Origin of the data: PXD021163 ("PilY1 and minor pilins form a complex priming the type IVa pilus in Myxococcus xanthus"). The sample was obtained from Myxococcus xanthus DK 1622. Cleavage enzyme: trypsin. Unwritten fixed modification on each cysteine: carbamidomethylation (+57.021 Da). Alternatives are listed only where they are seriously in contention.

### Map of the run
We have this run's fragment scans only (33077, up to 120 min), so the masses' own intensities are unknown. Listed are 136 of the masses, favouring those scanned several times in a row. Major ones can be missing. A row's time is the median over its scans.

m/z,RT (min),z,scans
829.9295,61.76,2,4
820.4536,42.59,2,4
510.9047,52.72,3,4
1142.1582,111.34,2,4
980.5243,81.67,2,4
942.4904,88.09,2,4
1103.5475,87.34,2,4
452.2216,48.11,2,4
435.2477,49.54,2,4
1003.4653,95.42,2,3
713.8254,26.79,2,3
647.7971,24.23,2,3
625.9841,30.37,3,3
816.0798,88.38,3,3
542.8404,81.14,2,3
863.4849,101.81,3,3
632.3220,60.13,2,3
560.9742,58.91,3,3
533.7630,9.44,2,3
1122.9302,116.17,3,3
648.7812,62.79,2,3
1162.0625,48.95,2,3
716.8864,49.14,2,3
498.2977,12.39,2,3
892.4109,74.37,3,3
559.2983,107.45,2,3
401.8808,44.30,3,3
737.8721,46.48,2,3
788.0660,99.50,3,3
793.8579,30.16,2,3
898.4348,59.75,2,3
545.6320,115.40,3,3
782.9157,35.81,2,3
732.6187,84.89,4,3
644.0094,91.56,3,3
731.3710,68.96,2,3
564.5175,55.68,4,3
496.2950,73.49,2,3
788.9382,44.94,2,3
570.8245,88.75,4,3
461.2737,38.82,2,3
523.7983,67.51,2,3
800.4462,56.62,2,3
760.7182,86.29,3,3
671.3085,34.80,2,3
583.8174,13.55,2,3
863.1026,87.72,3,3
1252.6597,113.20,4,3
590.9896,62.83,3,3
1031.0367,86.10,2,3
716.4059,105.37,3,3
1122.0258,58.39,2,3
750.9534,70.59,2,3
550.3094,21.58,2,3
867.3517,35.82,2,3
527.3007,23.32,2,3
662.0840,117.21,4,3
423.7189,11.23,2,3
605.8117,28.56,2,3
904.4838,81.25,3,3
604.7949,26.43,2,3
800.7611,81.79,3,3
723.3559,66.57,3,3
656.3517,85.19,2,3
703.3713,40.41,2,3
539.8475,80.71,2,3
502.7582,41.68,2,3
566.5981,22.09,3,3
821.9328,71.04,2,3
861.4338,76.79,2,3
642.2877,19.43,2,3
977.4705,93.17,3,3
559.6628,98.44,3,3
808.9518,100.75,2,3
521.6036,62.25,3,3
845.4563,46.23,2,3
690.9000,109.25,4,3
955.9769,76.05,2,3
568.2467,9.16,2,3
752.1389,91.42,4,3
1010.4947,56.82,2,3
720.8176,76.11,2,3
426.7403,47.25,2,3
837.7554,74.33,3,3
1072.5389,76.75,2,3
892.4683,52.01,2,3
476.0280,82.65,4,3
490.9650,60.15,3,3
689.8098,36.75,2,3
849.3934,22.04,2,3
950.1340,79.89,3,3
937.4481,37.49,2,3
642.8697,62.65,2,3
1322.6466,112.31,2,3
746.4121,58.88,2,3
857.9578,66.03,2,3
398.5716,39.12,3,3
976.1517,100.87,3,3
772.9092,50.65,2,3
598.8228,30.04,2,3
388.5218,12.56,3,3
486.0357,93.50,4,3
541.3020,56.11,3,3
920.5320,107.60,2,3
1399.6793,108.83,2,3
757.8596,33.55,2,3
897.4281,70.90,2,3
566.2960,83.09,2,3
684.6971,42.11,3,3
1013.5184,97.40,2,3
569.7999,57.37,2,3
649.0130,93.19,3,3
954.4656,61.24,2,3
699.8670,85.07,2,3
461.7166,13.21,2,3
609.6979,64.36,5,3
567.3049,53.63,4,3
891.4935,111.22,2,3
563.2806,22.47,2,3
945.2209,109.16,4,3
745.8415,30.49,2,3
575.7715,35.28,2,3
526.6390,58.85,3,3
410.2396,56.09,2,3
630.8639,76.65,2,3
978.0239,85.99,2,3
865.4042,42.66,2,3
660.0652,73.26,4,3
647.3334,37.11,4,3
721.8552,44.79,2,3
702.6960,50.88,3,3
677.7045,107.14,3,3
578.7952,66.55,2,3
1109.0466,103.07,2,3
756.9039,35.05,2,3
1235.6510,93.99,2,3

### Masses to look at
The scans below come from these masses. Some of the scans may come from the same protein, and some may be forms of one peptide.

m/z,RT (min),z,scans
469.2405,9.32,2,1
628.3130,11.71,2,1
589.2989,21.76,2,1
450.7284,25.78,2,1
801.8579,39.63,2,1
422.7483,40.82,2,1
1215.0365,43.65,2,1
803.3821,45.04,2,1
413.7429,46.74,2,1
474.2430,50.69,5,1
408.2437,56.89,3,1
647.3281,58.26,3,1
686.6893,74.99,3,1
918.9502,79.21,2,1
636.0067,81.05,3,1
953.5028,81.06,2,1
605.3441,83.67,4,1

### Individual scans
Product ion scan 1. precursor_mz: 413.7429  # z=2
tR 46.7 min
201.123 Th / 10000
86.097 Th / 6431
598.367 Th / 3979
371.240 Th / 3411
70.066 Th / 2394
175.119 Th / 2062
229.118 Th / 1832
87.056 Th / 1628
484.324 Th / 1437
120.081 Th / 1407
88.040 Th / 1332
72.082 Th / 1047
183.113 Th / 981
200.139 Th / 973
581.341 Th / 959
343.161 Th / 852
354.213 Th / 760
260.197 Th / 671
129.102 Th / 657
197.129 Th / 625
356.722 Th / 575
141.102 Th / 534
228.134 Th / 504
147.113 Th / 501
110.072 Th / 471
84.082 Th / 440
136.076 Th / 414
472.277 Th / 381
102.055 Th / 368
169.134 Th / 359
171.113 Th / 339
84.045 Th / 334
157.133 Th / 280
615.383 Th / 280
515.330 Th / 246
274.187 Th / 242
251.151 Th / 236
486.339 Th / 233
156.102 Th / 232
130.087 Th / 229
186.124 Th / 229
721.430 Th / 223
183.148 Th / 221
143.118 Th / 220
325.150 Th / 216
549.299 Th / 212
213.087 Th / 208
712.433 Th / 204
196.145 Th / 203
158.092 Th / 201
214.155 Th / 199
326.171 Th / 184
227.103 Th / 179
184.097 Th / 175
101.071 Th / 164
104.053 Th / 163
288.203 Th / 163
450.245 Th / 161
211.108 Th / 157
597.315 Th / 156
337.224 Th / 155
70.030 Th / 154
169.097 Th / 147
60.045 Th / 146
Peak annotations: y1 at 175.12; y2 at 274.19; y3 at 371.24; y4 at 484.32; y5 at 598.37; b2 at 229.12; b3 at 343.16; y1-NH3 at 158.09; y3-NH3 at 354.21; y5-NH3 at 581.34; b2-H2O at 211.11; b3-H2O at 325.15; a1 at 88.04; a2 at 201.12; int. PV-CO at 169.13; int. PV at 197.13; int. LN-CO at 200.14; int. LN at 228.13; immonium P at 70.07; immonium V at 72.08; immonium L/I at 86.10; immonium N at 87.06
Candidate peptides:
* DLNLPVR: 99%

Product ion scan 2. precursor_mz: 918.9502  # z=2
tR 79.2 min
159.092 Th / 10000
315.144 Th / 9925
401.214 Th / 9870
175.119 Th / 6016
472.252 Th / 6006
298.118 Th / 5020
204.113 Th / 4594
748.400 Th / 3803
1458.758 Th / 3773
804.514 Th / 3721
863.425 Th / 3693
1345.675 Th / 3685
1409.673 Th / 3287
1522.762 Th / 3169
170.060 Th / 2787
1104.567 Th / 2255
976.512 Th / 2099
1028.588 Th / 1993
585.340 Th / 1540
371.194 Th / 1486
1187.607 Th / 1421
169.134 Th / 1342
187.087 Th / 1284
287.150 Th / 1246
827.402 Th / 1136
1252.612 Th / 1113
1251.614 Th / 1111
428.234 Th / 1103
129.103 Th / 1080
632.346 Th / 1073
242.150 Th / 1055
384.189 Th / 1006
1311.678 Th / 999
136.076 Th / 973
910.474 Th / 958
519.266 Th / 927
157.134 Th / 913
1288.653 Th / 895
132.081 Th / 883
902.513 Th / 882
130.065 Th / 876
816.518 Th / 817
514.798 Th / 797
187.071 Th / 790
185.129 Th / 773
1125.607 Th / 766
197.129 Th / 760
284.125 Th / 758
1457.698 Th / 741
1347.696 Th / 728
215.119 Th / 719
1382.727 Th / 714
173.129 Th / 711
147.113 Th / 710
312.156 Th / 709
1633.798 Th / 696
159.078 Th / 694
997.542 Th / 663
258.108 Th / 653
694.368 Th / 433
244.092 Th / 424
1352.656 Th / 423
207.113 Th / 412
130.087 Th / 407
Peak annotations: y1 at 175.12; y3 at 401.21; y4 at 472.25; y5 at 585.34; y6 at 748.40; y7 at 863.43; y8 at 976.51; y9 at 1104.57; y10 at 1251.61; y11 at 1352.66; y12 at 1409.67; y13 at 1522.76; b2 at 315.14; b3 at 428.23; y3-NH3 at 384.19; y10-CH4SO at 1187.61; y11-CH4SO at 1288.65; y12-CH4SO at 1345.68; y13-CH4SO at 1458.76; y14-NH3 at 1633.80; b2-NH3 at 298.12; b8-CH4SO at 910.47; a2 at 287.15; int. LA-CO at 157.13; int. GT at 159.08; int. LA at 185.13; int. QL at 242.15; immonium Y at 136.08; immonium W at 159.09; y10 13C at 1252.61
Candidate peptides:
* WQLGTM(+15.99)QLDYLAPER: 99%

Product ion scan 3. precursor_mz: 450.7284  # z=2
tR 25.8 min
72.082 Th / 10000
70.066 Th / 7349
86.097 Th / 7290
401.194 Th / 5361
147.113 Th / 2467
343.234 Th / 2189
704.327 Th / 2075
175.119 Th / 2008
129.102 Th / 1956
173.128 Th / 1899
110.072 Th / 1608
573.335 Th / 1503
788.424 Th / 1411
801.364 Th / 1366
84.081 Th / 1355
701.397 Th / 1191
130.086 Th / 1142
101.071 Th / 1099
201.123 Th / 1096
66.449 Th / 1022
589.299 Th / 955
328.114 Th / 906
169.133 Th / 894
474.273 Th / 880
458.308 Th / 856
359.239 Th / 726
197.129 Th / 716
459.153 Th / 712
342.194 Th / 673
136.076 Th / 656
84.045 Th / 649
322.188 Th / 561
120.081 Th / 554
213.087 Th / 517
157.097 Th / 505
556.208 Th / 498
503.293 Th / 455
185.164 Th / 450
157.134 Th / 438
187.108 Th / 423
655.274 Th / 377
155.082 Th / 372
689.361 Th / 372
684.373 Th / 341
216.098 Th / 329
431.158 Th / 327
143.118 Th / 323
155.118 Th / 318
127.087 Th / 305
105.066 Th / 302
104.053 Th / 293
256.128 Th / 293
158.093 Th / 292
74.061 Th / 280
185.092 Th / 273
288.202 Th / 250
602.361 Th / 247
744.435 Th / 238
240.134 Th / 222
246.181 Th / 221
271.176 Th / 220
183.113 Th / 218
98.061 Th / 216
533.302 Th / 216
Peak annotations: y1 at 147.11; y2 at 246.18; y3 at 343.23; y4 at 474.27; y5 at 589.30; y6 at 704.33; y7^2+ at 401.19; b2 at 197.13; b6 at 655.27; y1-H2O at 129.10; y1-NH3 at 130.09; a2 at 169.13; int. PD-CO at 185.09; int. PD at 213.09; int. PDD at 328.11; int. PDDM at 459.15; int. PDDMP at 556.21; immonium P at 70.07; immonium V at 72.08; immonium K-NH3 at 84.08; immonium M at 104.05
Candidate peptides:
* VPDDMPVK: 99%

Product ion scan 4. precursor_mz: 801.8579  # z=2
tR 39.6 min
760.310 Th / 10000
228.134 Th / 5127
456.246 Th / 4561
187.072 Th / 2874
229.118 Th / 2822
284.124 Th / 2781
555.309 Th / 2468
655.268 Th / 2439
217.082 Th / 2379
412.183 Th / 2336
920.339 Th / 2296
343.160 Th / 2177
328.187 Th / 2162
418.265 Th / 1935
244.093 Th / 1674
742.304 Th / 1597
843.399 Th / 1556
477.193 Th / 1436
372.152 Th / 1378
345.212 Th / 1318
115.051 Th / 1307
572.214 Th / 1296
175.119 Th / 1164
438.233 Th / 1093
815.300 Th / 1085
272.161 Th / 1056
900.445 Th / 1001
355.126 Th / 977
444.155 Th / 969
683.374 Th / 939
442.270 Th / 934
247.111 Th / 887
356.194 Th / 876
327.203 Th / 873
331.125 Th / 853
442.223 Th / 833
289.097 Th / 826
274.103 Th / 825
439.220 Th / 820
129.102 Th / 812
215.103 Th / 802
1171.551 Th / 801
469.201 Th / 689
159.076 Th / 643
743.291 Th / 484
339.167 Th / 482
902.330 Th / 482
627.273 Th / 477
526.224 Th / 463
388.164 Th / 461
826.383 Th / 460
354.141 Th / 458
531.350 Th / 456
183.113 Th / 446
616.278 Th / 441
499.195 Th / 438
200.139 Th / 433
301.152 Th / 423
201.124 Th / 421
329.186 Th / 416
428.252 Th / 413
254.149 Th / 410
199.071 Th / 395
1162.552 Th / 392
Peak annotations: y5 at 477.19; y8 at 760.31; y9 at 920.34; b2 at 229.12; b3 at 328.19; b4 at 456.25; b5 at 555.31; b6 at 683.37; b7 at 843.40; y2-H2O at 217.08; y3-H2O at 274.10; y4-H2O at 331.13; y8-H2O at 742.30; y9-H2O at 902.33; b4-H2O at 438.23; b4-NH3 at 439.22; a2 at 201.12; a4 at 428.25; int. GG at 115.05; int. GE-CO at 159.08; int. GE at 187.07; int. VQ-CO at 200.14; int. DV at 215.10; int. VQ at 228.13; int. GGE at 244.09; int. PGE at 284.12; int. QC at 289.10; int. VQV at 327.20; int. DVQ at 343.16; int. QVQ at 356.19; int. GEQG at 372.15; int. VQC at 388.16; int. PGEQ at 412.18; int. CPGE at 444.16; int. PGEQG at 469.20; int. PGEQGG at 526.22
Candidate peptides:
* LDVQVQCPGEQGGES: 99%

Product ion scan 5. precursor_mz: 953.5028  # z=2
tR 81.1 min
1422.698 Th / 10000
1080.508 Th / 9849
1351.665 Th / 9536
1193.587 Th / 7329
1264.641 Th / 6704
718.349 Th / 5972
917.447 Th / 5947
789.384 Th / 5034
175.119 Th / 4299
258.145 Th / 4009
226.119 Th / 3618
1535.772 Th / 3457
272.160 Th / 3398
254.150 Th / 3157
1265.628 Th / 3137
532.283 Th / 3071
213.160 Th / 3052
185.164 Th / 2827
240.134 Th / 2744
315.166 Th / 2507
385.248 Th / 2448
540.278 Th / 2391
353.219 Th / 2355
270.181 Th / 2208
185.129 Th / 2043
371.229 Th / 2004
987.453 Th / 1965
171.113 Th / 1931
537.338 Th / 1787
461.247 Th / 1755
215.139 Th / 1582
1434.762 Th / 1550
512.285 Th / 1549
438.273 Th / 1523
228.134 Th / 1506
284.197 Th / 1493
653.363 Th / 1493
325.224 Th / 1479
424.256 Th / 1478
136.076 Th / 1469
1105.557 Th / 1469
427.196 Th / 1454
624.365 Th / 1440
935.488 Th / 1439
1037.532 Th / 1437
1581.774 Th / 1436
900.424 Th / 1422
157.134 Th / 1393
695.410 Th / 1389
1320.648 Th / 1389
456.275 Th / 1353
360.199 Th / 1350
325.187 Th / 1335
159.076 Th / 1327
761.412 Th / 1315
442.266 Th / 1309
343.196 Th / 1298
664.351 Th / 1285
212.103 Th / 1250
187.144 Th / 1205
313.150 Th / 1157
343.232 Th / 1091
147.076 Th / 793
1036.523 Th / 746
Peak annotations: y1 at 175.12; y3 at 360.20; y4 at 461.25; y5 at 532.28; y7 at 718.35; y8 at 789.38; y9 at 917.45; y10 at 1080.51; y11 at 1193.59; y13 at 1351.67; y14 at 1422.70; y15 at 1535.77; b3 at 258.15; b4 at 371.23; y9-NH3 at 900.42; b3-H2O at 240.13; b4-H2O at 353.22; b6-H2O at 537.34; b8-H2O at 695.41; a4 at 343.23; int. LA-CO at 157.13; int. GT at 159.08; int. LA at 185.13; int. TL-CO at 187.14; int. TL at 215.14; int. GTL-H2O at 254.15; int. GTL at 272.16; int. LASA at 343.20; immonium Y at 136.08
Candidate peptides:
* VGTLLASALYQAGEATGQR: 99%

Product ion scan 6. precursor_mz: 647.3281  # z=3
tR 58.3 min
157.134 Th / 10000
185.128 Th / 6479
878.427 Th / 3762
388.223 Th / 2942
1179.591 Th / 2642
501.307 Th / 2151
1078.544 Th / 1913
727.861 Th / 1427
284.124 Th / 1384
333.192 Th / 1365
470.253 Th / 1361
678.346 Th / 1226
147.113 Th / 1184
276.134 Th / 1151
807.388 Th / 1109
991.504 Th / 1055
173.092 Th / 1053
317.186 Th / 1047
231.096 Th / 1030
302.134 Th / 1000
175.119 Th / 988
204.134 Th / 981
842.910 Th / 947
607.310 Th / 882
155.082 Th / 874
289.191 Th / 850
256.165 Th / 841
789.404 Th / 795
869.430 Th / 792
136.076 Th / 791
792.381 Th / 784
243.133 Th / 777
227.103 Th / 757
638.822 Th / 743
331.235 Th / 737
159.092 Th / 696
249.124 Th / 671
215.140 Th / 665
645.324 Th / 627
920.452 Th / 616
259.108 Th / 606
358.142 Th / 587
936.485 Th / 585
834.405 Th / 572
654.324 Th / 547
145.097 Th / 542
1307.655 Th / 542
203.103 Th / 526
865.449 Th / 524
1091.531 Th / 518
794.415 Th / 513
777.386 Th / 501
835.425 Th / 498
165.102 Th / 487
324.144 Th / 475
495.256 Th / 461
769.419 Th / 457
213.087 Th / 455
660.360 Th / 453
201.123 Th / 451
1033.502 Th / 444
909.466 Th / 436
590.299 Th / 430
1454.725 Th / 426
Peak annotations: y1 at 147.11; y2 at 333.19; y3 at 470.25; y4 at 607.31; y5 at 678.35; y6 at 807.39; y7 at 878.43; y8 at 991.50; y9 at 1078.54; y10 at 1179.59; y10^2+ at 590.30; y11 at 1307.66; y11^2+ at 654.32; y12 at 1454.73; y12^2+ at 727.86; y13^2+ at 792.38; y14^2+ at 842.91; b2 at 185.13; b3 at 256.17; y11-H2O^2+ at 645.32; y14-NH3^2+ at 834.41; y15-H2O^2+ at 869.43; a2 at 157.13; int. AT-CO at 145.10; int. AT-H2O at 155.08; int. AT at 173.09; int. SL at 201.12; int. TE-CO at 203.10; int. TE-H2O at 213.09; int. TE at 231.10; int. FQ at 276.13; int. ATE-H2O at 284.12; int. ATE at 302.13; int. HW at 324.14; immonium W at 159.09
Candidate peptides:
* ALATEFQTSLAEAHHWK: 99%

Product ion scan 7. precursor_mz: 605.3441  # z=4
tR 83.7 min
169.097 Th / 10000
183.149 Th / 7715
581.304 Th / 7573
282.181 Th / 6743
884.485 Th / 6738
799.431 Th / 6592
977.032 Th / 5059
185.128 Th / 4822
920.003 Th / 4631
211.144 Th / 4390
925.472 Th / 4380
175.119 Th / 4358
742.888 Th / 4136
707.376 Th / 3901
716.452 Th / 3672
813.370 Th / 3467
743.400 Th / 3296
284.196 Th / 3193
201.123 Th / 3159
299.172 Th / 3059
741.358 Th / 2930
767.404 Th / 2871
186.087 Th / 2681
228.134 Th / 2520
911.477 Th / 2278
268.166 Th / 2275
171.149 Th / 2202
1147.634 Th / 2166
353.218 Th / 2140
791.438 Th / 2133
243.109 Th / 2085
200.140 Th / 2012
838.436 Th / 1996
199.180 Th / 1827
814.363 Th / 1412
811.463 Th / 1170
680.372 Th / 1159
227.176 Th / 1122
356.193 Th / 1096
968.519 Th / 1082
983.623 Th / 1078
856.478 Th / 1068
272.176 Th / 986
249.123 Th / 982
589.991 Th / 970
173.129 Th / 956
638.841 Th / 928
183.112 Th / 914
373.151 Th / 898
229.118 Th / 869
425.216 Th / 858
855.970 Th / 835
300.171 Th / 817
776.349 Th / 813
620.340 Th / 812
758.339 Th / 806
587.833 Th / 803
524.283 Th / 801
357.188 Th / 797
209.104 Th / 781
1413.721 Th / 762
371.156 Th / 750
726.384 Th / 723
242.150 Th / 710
Peak annotations: y9 at 1147.63; y10^2+ at 638.84; y11 at 1413.72; y11^2+ at 707.38; y12^2+ at 742.89; y13^2+ at 799.43; y14^2+ at 855.97; y15^2+ at 884.49; y15^3+ at 589.99; y16^2+ at 920.00; y17^2+ at 977.03; b2 at 169.10; b3 at 282.18; b4 at 353.22; y17-NH3^2+ at 968.52; int. AGI at 242.15; int. NAG at 243.11; int. GII at 284.20; int. AIN at 299.17; int. INAG at 356.19; y14^2+ 13C at 856.48
Candidate peptides:
* APLAINAGIIAHEYAHRVFNLK: 90%

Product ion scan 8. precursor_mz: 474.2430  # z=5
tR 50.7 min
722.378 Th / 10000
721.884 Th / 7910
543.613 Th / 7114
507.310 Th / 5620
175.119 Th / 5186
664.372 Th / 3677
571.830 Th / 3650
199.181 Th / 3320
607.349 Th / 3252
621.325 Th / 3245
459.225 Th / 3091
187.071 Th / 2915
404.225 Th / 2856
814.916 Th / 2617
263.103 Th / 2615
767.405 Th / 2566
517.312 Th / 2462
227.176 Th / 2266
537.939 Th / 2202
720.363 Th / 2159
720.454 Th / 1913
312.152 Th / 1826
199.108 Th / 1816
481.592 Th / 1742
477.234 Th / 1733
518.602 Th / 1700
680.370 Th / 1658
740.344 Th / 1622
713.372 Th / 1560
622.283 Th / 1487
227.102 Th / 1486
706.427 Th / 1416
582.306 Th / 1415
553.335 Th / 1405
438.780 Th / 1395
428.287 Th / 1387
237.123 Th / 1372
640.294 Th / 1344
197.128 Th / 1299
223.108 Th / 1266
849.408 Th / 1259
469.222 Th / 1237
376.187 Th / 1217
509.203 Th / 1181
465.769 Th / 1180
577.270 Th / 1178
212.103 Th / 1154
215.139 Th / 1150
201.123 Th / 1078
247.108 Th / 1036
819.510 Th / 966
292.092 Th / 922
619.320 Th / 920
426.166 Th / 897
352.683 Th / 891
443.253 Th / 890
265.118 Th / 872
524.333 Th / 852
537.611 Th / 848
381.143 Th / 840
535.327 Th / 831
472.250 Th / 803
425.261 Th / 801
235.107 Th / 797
Peak annotations: y1 at 175.12; y3 at 425.26; y4 at 524.33; y6 at 720.45; y7^2+ at 438.78; y8^2+ at 507.31; y9^2+ at 571.83; y10^2+ at 607.35; y11^2+ at 664.37; y11^3+ at 443.25; y12^2+ at 721.88; y12^3+ at 481.59; y14^2+ at 814.92; y14^3+ at 543.61; b2 at 263.10; b3 at 376.19; b4 at 477.23; b5 at 640.29; y12-NH3^2+ at 713.37; b4-H2O at 459.23; b5-H2O at 622.28; a2 at 235.11; int. GE at 187.07; int. PV at 197.13; int. LT at 215.14; int. TY-CO at 237.12; int. TY-H2O at 247.11; int. TY at 265.12
Candidate peptides:
* FDLTYVGEDNAEHRPVVLHR: 99%
Further peaks fit a co-eluting peptide: EKVPVVSYITQR (3+, m/z 473.61): y3 at 404.23; y4 at 517.31; b5 at 553.34; y5 at 680.37; y6 at 767.41

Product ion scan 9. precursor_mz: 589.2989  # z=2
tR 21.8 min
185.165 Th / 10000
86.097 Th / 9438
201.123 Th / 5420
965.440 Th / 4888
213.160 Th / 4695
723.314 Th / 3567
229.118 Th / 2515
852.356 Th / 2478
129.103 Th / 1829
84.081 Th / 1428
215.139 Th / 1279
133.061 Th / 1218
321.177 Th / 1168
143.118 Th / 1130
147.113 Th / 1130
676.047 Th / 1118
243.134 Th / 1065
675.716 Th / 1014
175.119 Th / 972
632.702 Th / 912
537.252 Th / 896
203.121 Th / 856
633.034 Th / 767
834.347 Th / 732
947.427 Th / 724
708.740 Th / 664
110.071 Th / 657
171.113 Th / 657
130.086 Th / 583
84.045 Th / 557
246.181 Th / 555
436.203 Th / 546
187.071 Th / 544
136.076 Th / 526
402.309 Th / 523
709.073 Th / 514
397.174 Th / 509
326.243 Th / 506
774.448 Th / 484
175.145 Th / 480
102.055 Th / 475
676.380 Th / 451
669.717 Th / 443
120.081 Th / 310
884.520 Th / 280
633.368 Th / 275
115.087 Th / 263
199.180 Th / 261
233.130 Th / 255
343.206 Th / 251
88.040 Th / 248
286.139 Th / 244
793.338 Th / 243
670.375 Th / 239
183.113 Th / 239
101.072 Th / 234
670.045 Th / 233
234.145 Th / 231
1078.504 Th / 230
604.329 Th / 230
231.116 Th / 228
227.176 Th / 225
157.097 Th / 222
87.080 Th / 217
Peak annotations: y1 at 147.11; y2 at 234.15; y3 at 321.18; y4 at 436.20; y5 at 537.25; y7 at 723.31; y8 at 852.36; y9 at 965.44; b2 at 213.16; b3 at 326.24; y1-H2O at 129.10; y1-NH3 at 130.09; y8-H2O at 834.35; y9-H2O at 947.43; a2 at 185.17; int. EG at 187.07; int. IL-CO at 199.18; int. LE-CO at 215.14; int. IL at 227.18; int. LE at 243.13; immonium E-H2O at 84.05; immonium K-NH3 at 84.08; immonium L/I at 86.10; immonium D at 88.04; immonium E at 102.06
Candidate peptides:
* VILEGETDSSK: 99%

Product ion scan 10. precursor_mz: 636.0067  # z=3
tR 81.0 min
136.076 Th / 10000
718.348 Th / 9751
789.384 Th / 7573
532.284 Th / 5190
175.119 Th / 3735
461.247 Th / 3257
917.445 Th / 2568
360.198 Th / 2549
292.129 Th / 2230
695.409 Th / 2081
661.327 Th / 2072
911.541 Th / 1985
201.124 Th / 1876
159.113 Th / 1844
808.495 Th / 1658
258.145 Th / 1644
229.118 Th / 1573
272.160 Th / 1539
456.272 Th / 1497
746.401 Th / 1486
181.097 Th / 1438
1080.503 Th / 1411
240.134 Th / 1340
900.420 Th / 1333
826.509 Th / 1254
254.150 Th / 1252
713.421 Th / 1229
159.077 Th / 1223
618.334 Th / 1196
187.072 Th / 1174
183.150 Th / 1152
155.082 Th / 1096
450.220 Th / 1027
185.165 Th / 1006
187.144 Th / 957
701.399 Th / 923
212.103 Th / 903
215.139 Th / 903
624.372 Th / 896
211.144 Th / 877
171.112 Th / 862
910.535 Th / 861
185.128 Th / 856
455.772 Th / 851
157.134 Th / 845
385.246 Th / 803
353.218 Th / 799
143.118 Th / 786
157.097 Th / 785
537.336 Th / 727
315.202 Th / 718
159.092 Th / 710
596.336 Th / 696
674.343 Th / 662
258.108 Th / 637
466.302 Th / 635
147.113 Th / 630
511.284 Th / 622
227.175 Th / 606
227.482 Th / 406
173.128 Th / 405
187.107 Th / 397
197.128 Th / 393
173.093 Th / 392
The same neutral mass as scan 5, at another charge and at about the same time. The peaks in common include scan 5's y1, y3, y4, y5, y7, y8, y9 and y10.
Peak annotations: y1 at 175.12; y3 at 360.20; y4 at 461.25; y5 at 532.28; y6 at 661.33; y7 at 718.35; y8 at 789.38; y9 at 917.45; y10 at 1080.50; b2 at 157.10; b3 at 258.15; b8 at 713.42; b9 at 826.51; y9-NH3 at 900.42; y9-H2O^2+ at 450.22; b3-H2O at 240.13; b4-H2O at 353.22; b5-H2O at 466.30; b6-H2O at 537.34; b7-H2O at 624.37; b8-H2O at 695.41; b9-H2O at 808.50; int. AT-H2O at 155.08; int. LA-CO at 157.13; int. GT at 159.08; int. AT at 173.09; int. LA at 185.13; int. GE at 187.07; int. TL-CO at 187.14; int. TL-H2O at 197.13; int. TL at 215.14; int. LL at 227.18; int. GTL-H2O at 254.15; int. AGE at 258.11; int. GTL at 272.16; int. YQ at 292.13; int. GTLL at 385.25; immonium Y at 136.08
Candidate peptides:
* VGTLLASALYQAGEATGQR: 99%

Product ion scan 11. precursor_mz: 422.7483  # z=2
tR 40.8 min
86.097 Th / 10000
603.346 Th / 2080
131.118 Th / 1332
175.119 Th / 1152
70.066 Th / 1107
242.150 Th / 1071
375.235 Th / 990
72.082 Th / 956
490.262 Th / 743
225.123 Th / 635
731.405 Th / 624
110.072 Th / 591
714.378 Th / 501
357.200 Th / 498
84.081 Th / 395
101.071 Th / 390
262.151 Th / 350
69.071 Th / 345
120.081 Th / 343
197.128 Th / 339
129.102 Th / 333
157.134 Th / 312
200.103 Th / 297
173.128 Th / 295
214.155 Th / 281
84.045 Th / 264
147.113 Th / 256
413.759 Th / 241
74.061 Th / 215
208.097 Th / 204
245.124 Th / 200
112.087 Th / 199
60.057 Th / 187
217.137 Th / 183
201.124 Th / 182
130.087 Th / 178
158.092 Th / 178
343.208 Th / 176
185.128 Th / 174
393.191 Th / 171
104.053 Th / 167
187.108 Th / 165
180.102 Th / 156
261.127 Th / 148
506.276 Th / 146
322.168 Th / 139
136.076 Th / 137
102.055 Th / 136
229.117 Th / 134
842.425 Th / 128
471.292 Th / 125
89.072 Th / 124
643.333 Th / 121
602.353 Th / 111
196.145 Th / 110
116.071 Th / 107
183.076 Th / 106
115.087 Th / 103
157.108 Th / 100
Peak annotations: y1 at 175.12; y2 at 262.15; y3 at 375.24; y4 at 490.26; y5 at 603.35; y6 at 731.41; b2 at 242.15; y1-H2O at 157.11; y1-NH3 at 158.09; y2-NH3 at 245.12; y6-NH3 at 714.38; y6-H2O^2+ at 357.20; b2-NH3 at 225.12; a2 at 214.16; int. LS-CO at 173.13; int. LS at 201.12; int. ID at 229.12; immonium Q-NH3 at 84.05; immonium L/I at 86.10; immonium Q at 101.07; immonium R-NH3 at 112.09
Candidate peptides:
* IQIDLSR: 70%
* LQLDLSR: 30%
These differ only by I and L, which have the same mass.
Further peaks fit a co-eluting peptide: IAQLAQHLMSR (3+, m/z 423.24): b2 at 185.13; y3 at 393.19; y4 at 506.28; y5 at 643.33; y7 at 842.43

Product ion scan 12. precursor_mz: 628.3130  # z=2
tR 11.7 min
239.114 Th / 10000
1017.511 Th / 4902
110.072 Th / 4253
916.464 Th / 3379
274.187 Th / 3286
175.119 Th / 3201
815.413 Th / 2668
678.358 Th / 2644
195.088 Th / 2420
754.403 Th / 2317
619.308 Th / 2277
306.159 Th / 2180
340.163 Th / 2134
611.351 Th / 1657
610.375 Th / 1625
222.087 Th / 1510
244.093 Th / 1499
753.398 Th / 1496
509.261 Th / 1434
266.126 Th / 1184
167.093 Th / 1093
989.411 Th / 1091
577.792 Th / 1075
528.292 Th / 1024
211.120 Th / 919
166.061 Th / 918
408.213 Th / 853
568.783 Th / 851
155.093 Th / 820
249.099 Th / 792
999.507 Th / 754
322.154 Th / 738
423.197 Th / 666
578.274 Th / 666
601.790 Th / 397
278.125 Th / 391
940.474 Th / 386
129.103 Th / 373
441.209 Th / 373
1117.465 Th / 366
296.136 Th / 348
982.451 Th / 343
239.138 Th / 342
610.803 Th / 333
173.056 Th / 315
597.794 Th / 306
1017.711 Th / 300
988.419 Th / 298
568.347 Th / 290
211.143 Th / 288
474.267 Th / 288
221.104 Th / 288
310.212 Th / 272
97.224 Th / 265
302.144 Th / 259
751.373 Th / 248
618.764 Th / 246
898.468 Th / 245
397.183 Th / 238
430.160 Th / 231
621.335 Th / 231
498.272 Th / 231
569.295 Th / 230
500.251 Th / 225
Peak annotations: y1 at 175.12; y2 at 274.19; y4 at 474.27; y5 at 621.34; y6 at 678.36; y7 at 815.41; y7^2+ at 408.21; y8 at 916.46; y9 at 1017.51; y9^2+ at 509.26; y10^2+ at 577.79; b2 at 239.11; b3 at 340.16; b4 at 441.21; b5 at 578.27; y9-H2O at 999.51; y9-H2O^2+ at 500.25; y10-H2O^2+ at 568.78; b2-H2O at 221.10; b3-H2O at 322.15; b4-H2O at 423.20; a2 at 211.12; p-H2O^2+ at 619.31; int. HG-CO at 167.09; int. HG at 195.09; int. THG-H2O at 278.13; int. THG at 296.14; int. TTHG at 397.18; immonium H at 110.07
Candidate peptides:
* THTTHGFAEVR: 99%
Further peaks fit a co-eluting peptide: DGAADAPQPAAGGR (2+, m/z 627.30): b2 at 173.06; b3 at 244.09; b5 at 430.16; y6 at 528.29; y8 at 753.40

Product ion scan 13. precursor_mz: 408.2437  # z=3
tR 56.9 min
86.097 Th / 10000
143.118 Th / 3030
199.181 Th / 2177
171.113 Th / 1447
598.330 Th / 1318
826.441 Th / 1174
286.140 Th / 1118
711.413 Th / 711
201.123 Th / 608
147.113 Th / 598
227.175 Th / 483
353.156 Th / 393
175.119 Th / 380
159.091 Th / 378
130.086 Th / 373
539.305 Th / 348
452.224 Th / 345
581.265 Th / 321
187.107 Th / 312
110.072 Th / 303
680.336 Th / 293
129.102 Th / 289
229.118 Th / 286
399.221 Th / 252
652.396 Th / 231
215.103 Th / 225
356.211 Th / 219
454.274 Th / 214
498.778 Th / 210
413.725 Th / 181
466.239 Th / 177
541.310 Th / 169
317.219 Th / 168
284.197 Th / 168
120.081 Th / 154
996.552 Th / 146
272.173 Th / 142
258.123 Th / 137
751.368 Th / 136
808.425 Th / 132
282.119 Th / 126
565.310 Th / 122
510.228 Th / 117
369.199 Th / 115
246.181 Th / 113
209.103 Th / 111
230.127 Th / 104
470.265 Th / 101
Peak annotations: y1 at 147.11; y2 at 246.18; y3 at 317.22; y4 at 454.27; y5 at 541.31; y6 at 598.33; y7 at 711.41; y7^2+ at 356.21; y8 at 826.44; y8^2+ at 413.73; y9^2+ at 470.27; y10 at 996.55; y10^2+ at 498.78; b2 at 227.18; b3 at 284.20; y1-H2O at 129.10; y1-NH3 at 130.09; y8-H2O at 808.43; a2 at 199.18; int. LG-CO at 143.12; int. LG at 171.11; int. LD-CO at 201.12; int. HA at 209.10; int. LD at 229.12; int. GSH at 282.12; int. GLD at 286.14; int. GSHA at 353.16; int. LGLD at 399.22; immonium L/I at 86.10; immonium H at 110.07
Candidate peptides:
* ILGLDLGSHAVK: 99%

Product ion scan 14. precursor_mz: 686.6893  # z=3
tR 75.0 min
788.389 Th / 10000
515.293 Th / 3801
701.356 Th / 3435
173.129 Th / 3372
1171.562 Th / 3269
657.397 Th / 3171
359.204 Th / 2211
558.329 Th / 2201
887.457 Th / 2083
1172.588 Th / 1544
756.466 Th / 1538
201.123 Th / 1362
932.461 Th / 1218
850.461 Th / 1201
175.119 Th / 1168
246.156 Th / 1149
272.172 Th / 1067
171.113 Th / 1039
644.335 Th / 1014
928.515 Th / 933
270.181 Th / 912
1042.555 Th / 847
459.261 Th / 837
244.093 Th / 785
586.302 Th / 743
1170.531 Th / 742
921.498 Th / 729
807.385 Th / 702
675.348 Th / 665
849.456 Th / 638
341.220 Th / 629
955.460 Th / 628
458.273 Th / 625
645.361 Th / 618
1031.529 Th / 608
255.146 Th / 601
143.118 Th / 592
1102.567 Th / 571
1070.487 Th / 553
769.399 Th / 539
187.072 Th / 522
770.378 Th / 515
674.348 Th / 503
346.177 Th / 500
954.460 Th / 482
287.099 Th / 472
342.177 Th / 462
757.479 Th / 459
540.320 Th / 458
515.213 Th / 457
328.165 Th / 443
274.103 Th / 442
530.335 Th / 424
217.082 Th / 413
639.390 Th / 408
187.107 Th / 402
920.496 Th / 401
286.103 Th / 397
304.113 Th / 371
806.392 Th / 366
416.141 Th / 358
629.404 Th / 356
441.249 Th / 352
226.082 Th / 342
Peak annotations: y1 at 175.12; y2 at 272.17; y3 at 359.20; y4 at 458.27; y5 at 515.29; y6 at 644.34; y7 at 701.36; y8 at 788.39; y9 at 887.46; b5 at 558.33; b6 at 657.40; b7 at 756.47; b9 at 928.52; b10 at 1042.56; y2-NH3 at 255.15; y3-NH3 at 342.18; y4-NH3 at 441.25; y8-H2O at 770.38; b5-H2O at 540.32; b6-H2O at 639.39; a5 at 530.34; a6 at 629.40; int. GE at 187.07; int. VS at 187.11; int. NE-H2O at 226.08; int. NE at 244.09; int. SGE at 274.10; int. GDN at 287.10; int. PFT-H2O at 328.17; int. PFT at 346.18; int. GDNE at 416.14; int. PFTL at 459.26
Candidate peptides:
* VPFTLVVGDNEVSGEGVSPR: 99%

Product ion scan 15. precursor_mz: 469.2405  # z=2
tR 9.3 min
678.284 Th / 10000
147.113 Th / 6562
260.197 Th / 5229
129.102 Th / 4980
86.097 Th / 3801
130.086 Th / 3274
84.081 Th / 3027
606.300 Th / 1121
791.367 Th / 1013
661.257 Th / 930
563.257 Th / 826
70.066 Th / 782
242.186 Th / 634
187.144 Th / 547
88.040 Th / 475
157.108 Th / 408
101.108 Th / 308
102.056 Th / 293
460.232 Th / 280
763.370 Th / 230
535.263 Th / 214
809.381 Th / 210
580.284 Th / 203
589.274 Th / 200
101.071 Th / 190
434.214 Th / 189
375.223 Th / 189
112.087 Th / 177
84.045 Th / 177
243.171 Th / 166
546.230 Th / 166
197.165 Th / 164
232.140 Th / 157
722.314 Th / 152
Peak annotations: y1 at 147.11; y2 at 260.20; y3 at 375.22; b4 at 434.21; b5 at 563.26; b6 at 678.28; b7 at 791.37; y1-H2O at 129.10; y1-NH3 at 130.09; y2-H2O at 242.19; y2-NH3 at 243.17; b5-NH3 at 546.23; b6-NH3 at 661.26; a5 at 535.26; a7 at 763.37; p-H2O^2+ at 460.23; immonium E-H2O at 84.05; immonium K-NH3 at 84.08; immonium L/I at 86.10; immonium D at 88.04; immonium K at 101.11; immonium E at 102.06; immonium R-NH3 at 112.09
Candidate peptides:
* RYGGEDLK: 99%

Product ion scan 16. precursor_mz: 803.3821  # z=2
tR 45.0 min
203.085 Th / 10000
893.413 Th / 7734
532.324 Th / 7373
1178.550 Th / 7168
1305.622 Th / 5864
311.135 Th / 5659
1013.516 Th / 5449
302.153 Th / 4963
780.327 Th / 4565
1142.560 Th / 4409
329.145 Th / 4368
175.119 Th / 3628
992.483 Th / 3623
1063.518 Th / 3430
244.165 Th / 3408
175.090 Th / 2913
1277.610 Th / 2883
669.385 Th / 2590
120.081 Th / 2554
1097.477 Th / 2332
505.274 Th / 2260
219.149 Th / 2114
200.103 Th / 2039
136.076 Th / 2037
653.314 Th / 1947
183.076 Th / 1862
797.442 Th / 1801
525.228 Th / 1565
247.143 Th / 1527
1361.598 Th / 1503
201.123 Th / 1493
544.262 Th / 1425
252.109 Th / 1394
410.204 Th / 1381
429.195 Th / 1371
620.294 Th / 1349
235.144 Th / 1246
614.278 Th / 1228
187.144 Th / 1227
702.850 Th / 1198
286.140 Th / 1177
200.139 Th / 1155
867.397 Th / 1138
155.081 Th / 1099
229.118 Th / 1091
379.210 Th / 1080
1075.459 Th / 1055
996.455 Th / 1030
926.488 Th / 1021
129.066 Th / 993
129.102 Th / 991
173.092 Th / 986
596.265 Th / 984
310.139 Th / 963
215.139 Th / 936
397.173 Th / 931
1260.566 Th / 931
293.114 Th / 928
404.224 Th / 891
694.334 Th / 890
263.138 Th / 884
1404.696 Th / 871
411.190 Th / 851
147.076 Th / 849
Peak annotations: y1 at 175.12; y3 at 404.22; y4 at 505.27; y5 at 620.29; y6 at 780.33; y7 at 893.41; y8 at 992.48; y9 at 1063.52; y10 at 1178.55; y11 at 1277.61; b3 at 329.15; b6 at 614.28; y12-H2O^2+ at 694.33; b2-H2O at 183.08; b3-H2O at 311.14; b4-H2O at 410.20; b4-NH3 at 411.19; b5-H2O at 525.23; b6-H2O at 596.27; a2 at 173.09; int. VDA at 286.14
Candidate peptides:
* EAQVDAVLCDTTQR: 99%

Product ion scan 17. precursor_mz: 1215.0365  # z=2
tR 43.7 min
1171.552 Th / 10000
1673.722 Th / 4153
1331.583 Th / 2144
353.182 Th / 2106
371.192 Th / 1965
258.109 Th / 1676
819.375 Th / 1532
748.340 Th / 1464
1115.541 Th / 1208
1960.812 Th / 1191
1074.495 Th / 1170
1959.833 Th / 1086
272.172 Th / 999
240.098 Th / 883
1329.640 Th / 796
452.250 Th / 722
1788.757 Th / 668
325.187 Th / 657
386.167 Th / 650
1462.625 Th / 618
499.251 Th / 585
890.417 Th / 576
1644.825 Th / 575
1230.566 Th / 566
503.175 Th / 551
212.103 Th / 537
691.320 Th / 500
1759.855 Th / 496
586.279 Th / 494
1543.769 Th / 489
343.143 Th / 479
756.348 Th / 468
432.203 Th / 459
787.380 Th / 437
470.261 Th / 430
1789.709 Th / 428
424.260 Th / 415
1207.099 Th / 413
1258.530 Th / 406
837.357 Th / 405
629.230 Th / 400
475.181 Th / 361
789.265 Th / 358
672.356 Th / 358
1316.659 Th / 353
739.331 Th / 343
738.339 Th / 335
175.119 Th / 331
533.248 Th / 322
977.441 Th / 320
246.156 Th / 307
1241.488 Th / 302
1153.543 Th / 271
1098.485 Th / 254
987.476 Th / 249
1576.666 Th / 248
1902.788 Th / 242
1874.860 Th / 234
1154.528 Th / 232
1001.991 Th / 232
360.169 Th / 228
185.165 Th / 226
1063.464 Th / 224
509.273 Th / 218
Peak annotations: y1 at 175.12; y2 at 272.17; y3 at 432.20; y4 at 533.25; y6 at 691.32; y7 at 748.34; y8 at 819.38; y9 at 890.42; y10 at 977.44; y11 at 1074.50; y12 at 1171.55; y12^2+ at 586.28; y13 at 1331.58; y14 at 1462.63; y15 at 1576.67; y16 at 1673.72; y16^2+ at 837.36; y17 at 1788.76; y18 at 1902.79; b2 at 258.11; b3 at 371.19; b4 at 470.26; b7 at 756.35; b10 at 1098.49; b11 at 1258.53; y12-H2O at 1153.54; y12-NH3 at 1154.53; b2-H2O at 240.10; b3-H2O at 353.18; b4-H2O at 452.25; b5-H2O at 509.27; b7-H2O at 738.34; b7-NH3 at 739.33; b11-NH3 at 1241.49; int. PN at 212.10; int. PNM at 343.14; int. VGND at 386.17; int. PNMC at 503.18
Candidate peptides:
* EQLVGNDPNMCPPSAAGGTTCPR: 99%

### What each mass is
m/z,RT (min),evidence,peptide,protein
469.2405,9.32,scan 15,RYGGEDLK,thrS
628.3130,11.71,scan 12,THTTHGFAEVR,General secretion pathway protein L (Q1D9F0)
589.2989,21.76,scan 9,VILEGETDSSK,General secretion pathway protein L (Q1D9F0)
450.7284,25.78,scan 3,VPDDMPVK,General secretion pathway protein L (Q1D9F0)
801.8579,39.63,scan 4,LDVQVQCPGEQGGES,General secretion pathway protein L (Q1D9F0)
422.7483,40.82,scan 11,IQIDLSR (I or L uncertain),General secretion pathway protein L (Q1D9F0)
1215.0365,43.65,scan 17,EQLVGNDPNMCPPSAAGGTTCPR,Uncharacterized protein (Q1D3C2)
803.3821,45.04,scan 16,EAQVDAVLCDTTQR,General secretion pathway protein L (Q1D9F0)
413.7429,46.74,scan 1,DLNLPVR,General secretion pathway protein L (Q1D9F0)
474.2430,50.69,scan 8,FDLTYVGEDNAEHRPVVLHR,thrS
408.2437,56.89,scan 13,ILGLDLGSHAVK,General secretion pathway protein L (Q1D9F0)
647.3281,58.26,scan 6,ALATEFQTSLAEAHHWK,General secretion pathway protein L (Q1D9F0)
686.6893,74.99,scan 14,VPFTLVVGDNEVSGEGVSPR,thrS
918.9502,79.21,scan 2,WQLGTM(+15.99)QLDYLAPER,thrS
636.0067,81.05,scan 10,VGTLLASALYQAGEATGQR,Uncharacterized protein (Q1D3C2)
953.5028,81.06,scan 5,VGTLLASALYQAGEATGQR,Uncharacterized protein (Q1D3C2)
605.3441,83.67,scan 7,APLAINAGIIAHEYAHRVFNLK,Uncharacterized protein (Q1D3C2)

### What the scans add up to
- Scans 1, 3, 4, 6, 9, 11, 12, 13 and 16: 9 peptides of General secretion pathway protein L (MXAN_2504, Q1D9F0). These scans cover residues 4-15, 25-35, 220-236, 306-312, 400-413, 455-462, 466-483 and 519-533 of its 533 residues.
- Scans 2, 8, 14 and 15: 4 peptides of Threonine--tRNA ligase (thrS, Q1D6E3). These scans cover residues 485-519 and 597-624 of its 642 residues.
- Scans 5, 7, 10 and 17: 3 peptides of Uncharacterized protein (MXAN_4685, Q1D3C2). These scans cover residues 159-180, 285-303 and 373-395 of its 398 residues.